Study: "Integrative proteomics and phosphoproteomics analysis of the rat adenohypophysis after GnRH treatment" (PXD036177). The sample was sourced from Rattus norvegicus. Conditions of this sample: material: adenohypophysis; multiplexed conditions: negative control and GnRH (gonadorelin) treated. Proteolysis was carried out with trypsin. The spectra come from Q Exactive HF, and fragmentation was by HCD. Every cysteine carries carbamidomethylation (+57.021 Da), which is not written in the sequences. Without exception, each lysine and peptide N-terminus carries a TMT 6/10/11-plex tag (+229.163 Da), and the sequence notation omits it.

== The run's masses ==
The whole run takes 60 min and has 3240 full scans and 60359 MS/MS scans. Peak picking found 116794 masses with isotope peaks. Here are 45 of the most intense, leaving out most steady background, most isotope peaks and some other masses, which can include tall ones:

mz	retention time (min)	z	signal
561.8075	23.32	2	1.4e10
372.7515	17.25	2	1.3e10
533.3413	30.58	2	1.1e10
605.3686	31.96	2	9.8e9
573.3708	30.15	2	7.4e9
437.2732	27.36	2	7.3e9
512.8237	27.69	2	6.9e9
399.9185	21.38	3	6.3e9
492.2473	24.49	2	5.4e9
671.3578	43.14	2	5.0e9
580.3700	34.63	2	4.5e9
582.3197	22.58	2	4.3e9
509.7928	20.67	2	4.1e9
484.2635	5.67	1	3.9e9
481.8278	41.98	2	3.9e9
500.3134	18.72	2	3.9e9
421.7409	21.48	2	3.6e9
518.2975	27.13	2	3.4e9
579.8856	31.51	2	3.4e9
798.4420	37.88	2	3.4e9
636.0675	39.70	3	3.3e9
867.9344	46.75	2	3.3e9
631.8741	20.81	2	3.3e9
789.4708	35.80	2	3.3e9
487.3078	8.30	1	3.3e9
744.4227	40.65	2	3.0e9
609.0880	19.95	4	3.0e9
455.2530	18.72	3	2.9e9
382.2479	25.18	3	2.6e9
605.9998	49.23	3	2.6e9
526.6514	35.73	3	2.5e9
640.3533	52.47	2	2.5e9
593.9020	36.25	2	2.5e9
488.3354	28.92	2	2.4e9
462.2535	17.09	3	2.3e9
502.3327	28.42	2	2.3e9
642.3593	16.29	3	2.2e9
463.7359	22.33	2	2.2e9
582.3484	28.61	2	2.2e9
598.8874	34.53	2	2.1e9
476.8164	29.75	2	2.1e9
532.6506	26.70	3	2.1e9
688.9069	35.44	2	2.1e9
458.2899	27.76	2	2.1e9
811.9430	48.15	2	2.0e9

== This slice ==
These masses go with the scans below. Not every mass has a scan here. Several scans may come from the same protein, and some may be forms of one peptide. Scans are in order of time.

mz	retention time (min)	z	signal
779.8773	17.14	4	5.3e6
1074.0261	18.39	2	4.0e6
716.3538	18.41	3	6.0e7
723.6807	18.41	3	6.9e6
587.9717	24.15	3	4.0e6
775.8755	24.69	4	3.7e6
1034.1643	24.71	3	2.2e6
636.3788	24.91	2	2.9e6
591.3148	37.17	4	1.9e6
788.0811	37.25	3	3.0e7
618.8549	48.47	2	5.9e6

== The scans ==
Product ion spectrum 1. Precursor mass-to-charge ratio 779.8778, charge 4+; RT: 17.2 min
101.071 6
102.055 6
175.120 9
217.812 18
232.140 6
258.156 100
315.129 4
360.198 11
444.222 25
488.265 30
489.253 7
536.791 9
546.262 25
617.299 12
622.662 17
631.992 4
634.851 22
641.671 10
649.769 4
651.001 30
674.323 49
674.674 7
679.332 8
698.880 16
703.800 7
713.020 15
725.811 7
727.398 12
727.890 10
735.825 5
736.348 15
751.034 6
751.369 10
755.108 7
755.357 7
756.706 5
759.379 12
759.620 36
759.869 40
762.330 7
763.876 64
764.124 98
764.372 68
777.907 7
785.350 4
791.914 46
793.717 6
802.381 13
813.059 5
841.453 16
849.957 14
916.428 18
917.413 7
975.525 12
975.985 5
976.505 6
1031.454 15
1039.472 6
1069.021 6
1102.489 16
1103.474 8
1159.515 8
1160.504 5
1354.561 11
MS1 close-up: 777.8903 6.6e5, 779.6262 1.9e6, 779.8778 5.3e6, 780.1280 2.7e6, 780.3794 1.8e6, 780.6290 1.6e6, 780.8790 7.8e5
Candidate sequences:
1. RPQYSNPPVQGEVM(+15.99)EGADNQGAGEQGR: very likely, 90%
From: Y-box-binding protein 1 (Ybx1, P62961)
Fragment annotation:
| m/z | ion |
|---|---|
| 175.120 | y1 |
| 232.140 | y2 |
| 360.198 | y3 |
| 546.262 | y5 |
| 617.299 | y6 |
| 674.323 | y7 |
| 802.381 | y8 |
| 916.428 | y9 |
| 1031.454 | y10 |
| 1102.489 | y11 |
| 1159.515 | y12 |
| 975.525 | b6 |
| 488.265 | b6(2+) |
| 536.791 | b7(2+) |
| 634.851 | b9(2+) |
| 698.880 | b10(2+) |
| 727.398 | b11(2+) |
| 791.914 | b12(2+) |
| 841.453 | b13(2+) |
| 785.350 | y8-NH3 |
| 763.876 | parent-CH4SO(4+) |
| 315.129 | internal QGE |
| 101.071 | immonium Q |
| 102.055 | immonium E |
| 764.124 | parent-CH4SO(4+) 13C |
| 764.372 | parent-CH4SO(4+) 13C2 |

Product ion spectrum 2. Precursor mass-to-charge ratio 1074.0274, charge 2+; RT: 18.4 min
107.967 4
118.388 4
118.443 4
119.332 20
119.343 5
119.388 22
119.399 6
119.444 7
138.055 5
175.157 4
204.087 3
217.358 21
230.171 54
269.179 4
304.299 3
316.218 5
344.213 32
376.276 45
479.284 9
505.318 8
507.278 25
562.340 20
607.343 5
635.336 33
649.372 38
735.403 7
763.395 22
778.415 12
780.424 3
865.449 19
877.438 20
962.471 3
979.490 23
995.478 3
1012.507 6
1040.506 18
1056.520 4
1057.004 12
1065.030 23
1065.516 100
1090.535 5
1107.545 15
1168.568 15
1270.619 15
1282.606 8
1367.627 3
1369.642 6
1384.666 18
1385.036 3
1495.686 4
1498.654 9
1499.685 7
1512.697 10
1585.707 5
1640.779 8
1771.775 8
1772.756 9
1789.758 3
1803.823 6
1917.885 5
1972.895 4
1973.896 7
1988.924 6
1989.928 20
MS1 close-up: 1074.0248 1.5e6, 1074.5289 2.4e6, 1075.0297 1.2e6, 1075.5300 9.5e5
Candidate sequences:
1. NYQQNYQNSESGEK: near certain, 99%
From: Y-box-binding protein 1 (Ybx1, P62961)
Fragment annotation:
| m/z | ion |
|---|---|
| 376.276 | y1 |
| 505.318 | y2 |
| 562.340 | y3 |
| 649.372 | y4 |
| 778.415 | y5 |
| 865.449 | y6 |
| 979.490 | y7 |
| 1107.545 | y8 |
| 1270.619 | y9 |
| 1384.666 | y10 |
| 1512.697 | y11 |
| 1640.779 | y12 |
| 1803.823 | y13 |
| 344.213 | b1 |
| 507.278 | b2 |
| 635.336 | b3 |
| 763.395 | b4 |
| 877.438 | b5 |
| 1040.506 | b6 |
| 1168.568 | b7 |
| 1282.606 | b8 |
| 1369.642 | b9 |
| 1585.707 | b11 |
| 1771.775 | b13 |
| 962.471 | y7-NH3 |
| 1090.535 | y8-NH3 |
| 1367.627 | y10-NH3 |
| 1495.686 | y11-NH3 |
| 316.218 | a1 |
| 479.284 | a2 |
| 607.343 | a3 |
| 735.403 | a4 |
| 1012.507 | a6 |
| 1065.030 | parent-H2O(2+) |
| 1065.516 | parent-NH3(2+) |
| 230.171 | cleaved tag |

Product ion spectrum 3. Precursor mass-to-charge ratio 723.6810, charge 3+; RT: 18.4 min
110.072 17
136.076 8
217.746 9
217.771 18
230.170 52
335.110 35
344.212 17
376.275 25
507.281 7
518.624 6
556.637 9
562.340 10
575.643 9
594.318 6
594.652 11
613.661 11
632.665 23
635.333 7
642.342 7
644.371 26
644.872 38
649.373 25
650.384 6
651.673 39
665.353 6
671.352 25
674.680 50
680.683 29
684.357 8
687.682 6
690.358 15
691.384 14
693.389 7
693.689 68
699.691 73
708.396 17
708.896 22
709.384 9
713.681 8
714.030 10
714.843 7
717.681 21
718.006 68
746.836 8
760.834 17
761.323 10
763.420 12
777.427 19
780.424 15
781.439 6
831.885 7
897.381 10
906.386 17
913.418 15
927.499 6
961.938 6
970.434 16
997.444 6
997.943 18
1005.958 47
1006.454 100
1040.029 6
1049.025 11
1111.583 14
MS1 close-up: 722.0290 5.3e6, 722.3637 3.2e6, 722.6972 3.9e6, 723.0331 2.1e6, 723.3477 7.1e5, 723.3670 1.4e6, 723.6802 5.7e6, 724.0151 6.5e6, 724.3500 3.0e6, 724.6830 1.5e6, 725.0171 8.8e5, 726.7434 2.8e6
Candidate sequences:
1. NYQQNYQNSESGEK, carrying a sodium ion in place of a proton (+21.982 Da) at an undetermined site: toss-up, 40%
From: Y-box-binding protein 1 (Ybx1, P62961), if the peptide is right
Fragment annotation:
| m/z | ion |
|---|---|
| 376.275 | y1 |
| 562.340 | y3 |
| 649.373 | y4 |
| 831.885 | y12(2+) |
| 913.418 | y13(2+) |
| 344.212 | b1 |
| 507.281 | b2 |
| 635.333 | b3 |
| 717.681 | parent-H2O(3+) |
| 718.006 | parent-NH3(3+) |
| 136.076 | immonium Y |
| 230.170 | cleaved tag |

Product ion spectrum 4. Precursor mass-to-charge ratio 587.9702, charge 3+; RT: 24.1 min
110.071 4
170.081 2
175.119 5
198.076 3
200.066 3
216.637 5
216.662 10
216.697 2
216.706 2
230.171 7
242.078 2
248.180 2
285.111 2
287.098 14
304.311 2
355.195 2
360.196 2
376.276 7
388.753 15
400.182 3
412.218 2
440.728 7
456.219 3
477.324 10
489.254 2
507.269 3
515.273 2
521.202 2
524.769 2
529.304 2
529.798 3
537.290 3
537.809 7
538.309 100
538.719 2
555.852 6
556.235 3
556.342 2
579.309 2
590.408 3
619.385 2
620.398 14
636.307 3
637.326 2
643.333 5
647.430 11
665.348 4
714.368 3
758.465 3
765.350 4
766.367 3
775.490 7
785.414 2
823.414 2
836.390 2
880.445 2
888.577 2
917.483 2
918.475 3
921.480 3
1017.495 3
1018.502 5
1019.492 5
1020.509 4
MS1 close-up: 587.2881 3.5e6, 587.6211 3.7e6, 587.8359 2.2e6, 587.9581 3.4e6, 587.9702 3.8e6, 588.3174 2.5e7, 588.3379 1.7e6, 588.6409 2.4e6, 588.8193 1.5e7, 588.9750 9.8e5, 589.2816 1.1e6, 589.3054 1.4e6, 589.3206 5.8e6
Candidate sequences:
1. GLHGDGGGPAAGAGPWR: very likely, 90%
From: Transmembrane protein 260 (Tmem260, A0A8I6AHR0)
Fragment annotation:
| m/z | ion |
|---|---|
| 175.119 | y1 |
| 515.273 | y4 |
| 643.333 | y6 |
| 714.368 | y7 |
| 785.414 | y8 |
| 355.195 | b5(2+) |
| 412.218 | b7(2+) |
| 880.445 | b8 |
| 440.728 | b8(2+) |
| 489.254 | b9(2+) |
| 524.769 | b10(2+) |
| 110.071 | immonium H |
| 230.171 | cleaved tag |

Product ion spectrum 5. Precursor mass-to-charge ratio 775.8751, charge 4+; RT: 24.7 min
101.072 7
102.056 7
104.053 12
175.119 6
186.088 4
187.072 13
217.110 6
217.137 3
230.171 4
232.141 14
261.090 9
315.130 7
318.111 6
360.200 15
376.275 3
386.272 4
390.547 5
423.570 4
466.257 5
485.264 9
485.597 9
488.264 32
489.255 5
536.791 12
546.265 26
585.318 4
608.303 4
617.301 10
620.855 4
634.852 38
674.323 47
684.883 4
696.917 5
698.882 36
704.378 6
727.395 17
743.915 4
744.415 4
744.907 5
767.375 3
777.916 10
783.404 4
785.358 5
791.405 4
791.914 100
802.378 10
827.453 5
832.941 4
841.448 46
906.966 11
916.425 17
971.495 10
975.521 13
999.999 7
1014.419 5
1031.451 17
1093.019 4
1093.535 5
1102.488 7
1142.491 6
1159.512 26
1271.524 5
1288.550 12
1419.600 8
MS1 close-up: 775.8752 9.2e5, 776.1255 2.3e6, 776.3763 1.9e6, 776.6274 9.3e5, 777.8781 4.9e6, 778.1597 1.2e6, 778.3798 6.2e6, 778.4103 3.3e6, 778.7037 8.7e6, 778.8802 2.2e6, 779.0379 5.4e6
Against scan 1, the neutral mass is about 16.01 Da lighter. Shared peaks include that scan's y5, y6, y7, y8, y9, y10, y11 and y12.
Candidate sequences:
1. RPQYSNPPVQGEVMEGADNQGAGEQGR: near certain, 99%
From: Y-box-binding protein 1 (Ybx1, P62961)
Fragment annotation:
| m/z | ion |
|---|---|
| 175.119 | y1 |
| 232.141 | y2 |
| 360.200 | y3 |
| 546.265 | y5 |
| 617.301 | y6 |
| 674.323 | y7 |
| 802.378 | y8 |
| 916.425 | y9 |
| 1031.451 | y10 |
| 1102.488 | y11 |
| 1159.512 | y12 |
| 1288.550 | y13 |
| 1419.600 | y14 |
| 386.272 | b1 |
| 975.521 | b6 |
| 488.264 | b6(2+) |
| 536.791 | b7(2+) |
| 585.318 | b8(2+) |
| 634.852 | b9(2+) |
| 698.882 | b10(2+) |
| 727.395 | b11(2+) |
| 791.914 | b12(2+) |
| 841.448 | b13(2+) |
| 906.966 | b14(2+) |
| 971.495 | b15(2+) |
| 999.999 | b16(2+) |
| 785.358 | y8-NH3 |
| 1014.419 | y10-NH3 |
| 1142.491 | y12-NH3 |
| 1271.524 | y13-NH3 |
| 783.404 | b12-NH3(2+) |
| 832.941 | b13-NH3(2+) |
| 186.088 | internal QG |
| 187.072 | internal GE |
| 261.090 | internal ME |
| 315.130 | internal QGE |
| 318.111 | internal MEG |
| 608.303 | internal PPVQGE |
| 101.072 | immonium Q |
| 102.056 | immonium E |
| 104.053 | immonium M |
| 230.171 | cleaved tag |

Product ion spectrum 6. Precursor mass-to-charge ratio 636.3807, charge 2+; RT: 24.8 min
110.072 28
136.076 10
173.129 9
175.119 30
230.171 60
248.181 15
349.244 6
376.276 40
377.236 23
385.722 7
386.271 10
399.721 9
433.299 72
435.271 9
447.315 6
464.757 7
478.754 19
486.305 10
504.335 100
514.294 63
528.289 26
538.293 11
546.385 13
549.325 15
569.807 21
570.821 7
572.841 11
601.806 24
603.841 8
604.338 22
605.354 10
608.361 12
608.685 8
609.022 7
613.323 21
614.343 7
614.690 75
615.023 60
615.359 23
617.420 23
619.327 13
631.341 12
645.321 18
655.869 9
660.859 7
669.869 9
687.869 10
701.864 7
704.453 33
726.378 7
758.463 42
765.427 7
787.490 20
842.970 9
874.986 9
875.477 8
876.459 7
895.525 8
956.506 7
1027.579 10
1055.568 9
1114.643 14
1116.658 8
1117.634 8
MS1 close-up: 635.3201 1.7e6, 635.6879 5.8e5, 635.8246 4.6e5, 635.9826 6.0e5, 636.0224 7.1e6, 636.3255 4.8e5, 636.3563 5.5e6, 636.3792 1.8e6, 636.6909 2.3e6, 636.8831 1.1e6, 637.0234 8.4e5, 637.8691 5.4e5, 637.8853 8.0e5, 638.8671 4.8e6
Candidate sequences:
1. FHPDVAK: very likely, 90%
From: Kinesin light chain (Klc2, A0A8I5Y868)
Fragment annotation:
| m/z | ion |
|---|---|
| 376.276 | y1 |
| 447.315 | y2 |
| 546.385 | y3 |
| 758.463 | y5 |
| 895.525 | y6 |
| 377.236 | b1 |
| 514.294 | b2 |
| 726.378 | b4 |
| 349.244 | a1 |
| 486.305 | a2 |
| 110.072 | immonium H |
| 230.171 | cleaved tag |

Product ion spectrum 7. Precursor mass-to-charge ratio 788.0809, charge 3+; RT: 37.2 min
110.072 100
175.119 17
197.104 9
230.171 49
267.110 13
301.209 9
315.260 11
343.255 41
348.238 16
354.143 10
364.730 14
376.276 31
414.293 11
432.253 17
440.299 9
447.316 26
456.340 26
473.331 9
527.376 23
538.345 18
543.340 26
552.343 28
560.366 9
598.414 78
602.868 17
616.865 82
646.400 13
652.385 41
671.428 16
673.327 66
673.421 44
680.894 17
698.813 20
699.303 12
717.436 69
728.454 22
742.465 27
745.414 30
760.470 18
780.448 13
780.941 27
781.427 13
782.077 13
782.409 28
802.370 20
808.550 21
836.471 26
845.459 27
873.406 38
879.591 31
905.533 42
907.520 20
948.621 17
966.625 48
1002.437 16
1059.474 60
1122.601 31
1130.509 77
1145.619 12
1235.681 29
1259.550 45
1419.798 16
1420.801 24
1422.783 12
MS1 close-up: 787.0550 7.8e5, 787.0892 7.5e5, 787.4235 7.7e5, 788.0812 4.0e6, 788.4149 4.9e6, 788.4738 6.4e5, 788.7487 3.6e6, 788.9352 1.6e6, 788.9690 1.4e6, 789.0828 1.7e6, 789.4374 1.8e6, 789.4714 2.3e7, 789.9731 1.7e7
Candidate sequences:
1. ALLAPLASHEAGEAEPGSQER: near certain, 99%
From: Kinesin light chain (Klc2, A0A8I5Y868)
Fragment annotation:
| m/z | ion |
|---|---|
| 175.119 | y1 |
| 673.327 | y6 |
| 802.370 | y7 |
| 873.406 | y8 |
| 1059.474 | y10 |
| 1130.509 | y11 |
| 1259.550 | y12 |
| 698.813 | y13(2+) |
| 301.209 | b1 |
| 414.293 | b2 |
| 527.376 | b3 |
| 598.414 | b4 |
| 808.550 | b6 |
| 879.591 | b7 |
| 966.625 | b8 |
| 552.343 | b9(2+) |
| 616.865 | b10(2+) |
| 652.385 | b11(2+) |
| 680.894 | b12(2+) |
| 745.414 | b13(2+) |
| 780.941 | b14(2+) |
| 845.459 | b15(2+) |
| 948.621 | b8-H2O |
| 543.340 | b9-H2O(2+) |
| 782.077 | parent-H2O(3+) |
| 782.409 | parent-NH3(3+) |
| 267.110 | internal HE |
| 354.143 | internal SHE |
| 110.072 | immonium H |
| 230.171 | cleaved tag |

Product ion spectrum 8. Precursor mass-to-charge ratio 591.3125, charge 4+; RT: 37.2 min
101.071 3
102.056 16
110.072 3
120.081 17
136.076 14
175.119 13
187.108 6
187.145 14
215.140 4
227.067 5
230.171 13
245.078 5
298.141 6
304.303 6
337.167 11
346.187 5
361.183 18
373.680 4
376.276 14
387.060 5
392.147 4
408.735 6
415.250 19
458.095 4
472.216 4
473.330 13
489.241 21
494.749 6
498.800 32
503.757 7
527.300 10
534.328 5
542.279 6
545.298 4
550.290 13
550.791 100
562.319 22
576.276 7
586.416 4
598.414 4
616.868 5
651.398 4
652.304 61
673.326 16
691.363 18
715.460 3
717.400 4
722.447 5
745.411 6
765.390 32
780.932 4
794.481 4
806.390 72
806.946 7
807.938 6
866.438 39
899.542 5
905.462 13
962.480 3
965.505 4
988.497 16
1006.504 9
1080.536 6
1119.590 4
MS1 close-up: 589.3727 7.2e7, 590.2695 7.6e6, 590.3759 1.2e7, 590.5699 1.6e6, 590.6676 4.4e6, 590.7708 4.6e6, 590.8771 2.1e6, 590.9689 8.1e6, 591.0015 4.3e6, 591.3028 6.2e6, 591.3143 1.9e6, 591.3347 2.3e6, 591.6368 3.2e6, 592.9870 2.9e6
The same neutral mass as scan 7, at another charge and at about the same time. Shared peaks include scan 7's b4, b10(2+), b13(2+), b14(2+), y1 and y6.
Candidate sequences:
1. ALLAPLASHEAGEAEPGSQER: very likely, 90%
From: Kinesin light chain (Klc2, A0A8I5Y868)
Fragment annotation:
| m/z | ion |
|---|---|
| 175.119 | y1 |
| 576.276 | y5 |
| 673.326 | y6 |
| 337.167 | y6(2+) |
| 598.414 | b4 |
| 616.868 | b10(2+) |
| 745.411 | b13(2+) |
| 780.932 | b14(2+) |
| 101.071 | immonium Q |
| 102.056 | immonium E |
| 110.072 | immonium H |
| 230.171 | cleaved tag |
Likely co-fragmented peptide: GQFEDVTLYQGER [z=3] - y3 361.183, b2 415.250, y4 489.241, b3 562.319, y5 652.304, b4 691.363, y6 765.390, b5 806.390, y7 866.438, b6 905.462, y8 965.505, b7 1006.504, y9 1080.536, b8 1119.590

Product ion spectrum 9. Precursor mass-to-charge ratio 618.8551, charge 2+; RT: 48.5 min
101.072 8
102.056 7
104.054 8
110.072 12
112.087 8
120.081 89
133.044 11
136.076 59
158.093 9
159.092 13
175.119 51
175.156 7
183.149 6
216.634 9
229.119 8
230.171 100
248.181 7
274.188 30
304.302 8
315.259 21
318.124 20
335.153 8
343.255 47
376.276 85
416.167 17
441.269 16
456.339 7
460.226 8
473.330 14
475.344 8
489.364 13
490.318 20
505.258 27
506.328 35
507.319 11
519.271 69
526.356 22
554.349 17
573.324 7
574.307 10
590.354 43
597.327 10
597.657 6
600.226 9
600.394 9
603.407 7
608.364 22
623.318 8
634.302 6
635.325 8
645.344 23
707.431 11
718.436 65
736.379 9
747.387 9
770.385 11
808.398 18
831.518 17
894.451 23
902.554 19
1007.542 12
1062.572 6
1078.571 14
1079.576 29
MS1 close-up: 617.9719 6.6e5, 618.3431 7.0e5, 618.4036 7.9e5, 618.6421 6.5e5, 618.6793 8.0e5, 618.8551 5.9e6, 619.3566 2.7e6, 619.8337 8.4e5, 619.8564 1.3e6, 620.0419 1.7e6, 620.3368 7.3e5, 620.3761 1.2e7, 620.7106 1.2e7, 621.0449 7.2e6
Candidate sequences:
1. LFLDLACR: near certain, 99%
From: Ras-related protein Rab-30 (Rab30, A6I665)
Fragment annotation:
| m/z | ion |
|---|---|
| 175.119 | y1 |
| 335.153 | y2 |
| 519.271 | y4 |
| 634.302 | y5 |
| 747.387 | y6 |
| 894.451 | y7 |
| 343.255 | b1 |
| 490.318 | b2 |
| 603.407 | b3 |
| 718.436 | b4 |
| 831.518 | b5 |
| 902.554 | b6 |
| 158.093 | y1-NH3 |
| 318.124 | y2-NH3 |
| 315.259 | a1 |
| 112.087 | immonium R-NH3 |
| 120.081 | immonium F |
| 133.044 | immonium C(cam) |
| 230.171 | cleaved tag |

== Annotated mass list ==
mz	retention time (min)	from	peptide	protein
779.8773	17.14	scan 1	RPQYSNPPVQGEVM(+15.99)EGADNQGAGEQGR	Ybx1
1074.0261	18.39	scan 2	NYQQNYQNSESGEK	Ybx1
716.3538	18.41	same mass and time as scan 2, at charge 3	NYQQNYQNSESGEK	Ybx1
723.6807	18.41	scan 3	NYQQNYQNSESGEK + a sodium ion in place of a proton (+21.982 Da) (site open) (only a guess)	Ybx1, if the peptide is right
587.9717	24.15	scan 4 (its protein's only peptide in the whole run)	GLHGDGGGPAAGAGPWR	Tmem260 (rests on one peptide)
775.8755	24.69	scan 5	RPQYSNPPVQGEVMEGADNQGAGEQGR	Ybx1
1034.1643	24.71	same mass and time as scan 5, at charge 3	RPQYSNPPVQGEVMEGADNQGAGEQGR	Ybx1
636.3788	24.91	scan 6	FHPDVAK	Klc2
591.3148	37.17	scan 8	ALLAPLASHEAGEAEPGSQER	Klc2
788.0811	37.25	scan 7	ALLAPLASHEAGEAEPGSQER	Klc2
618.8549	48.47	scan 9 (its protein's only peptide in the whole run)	LFLDLACR	Rab30 (rests on one peptide)

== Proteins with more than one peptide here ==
- Scans 1, 2 and 5: 2 peptides of Y-box-binding protein 1 (Ybx1, P62961). These scans cover residues 155-168 and 203-229 of its 322 residues. Scan 3 may belong here too.
- Scans 6, 7 and 8: 2 peptides of Kinesin light chain (Klc2, A0A8I5Y868). These scans cover residues 107-127 and 389-395 of its 692 residues.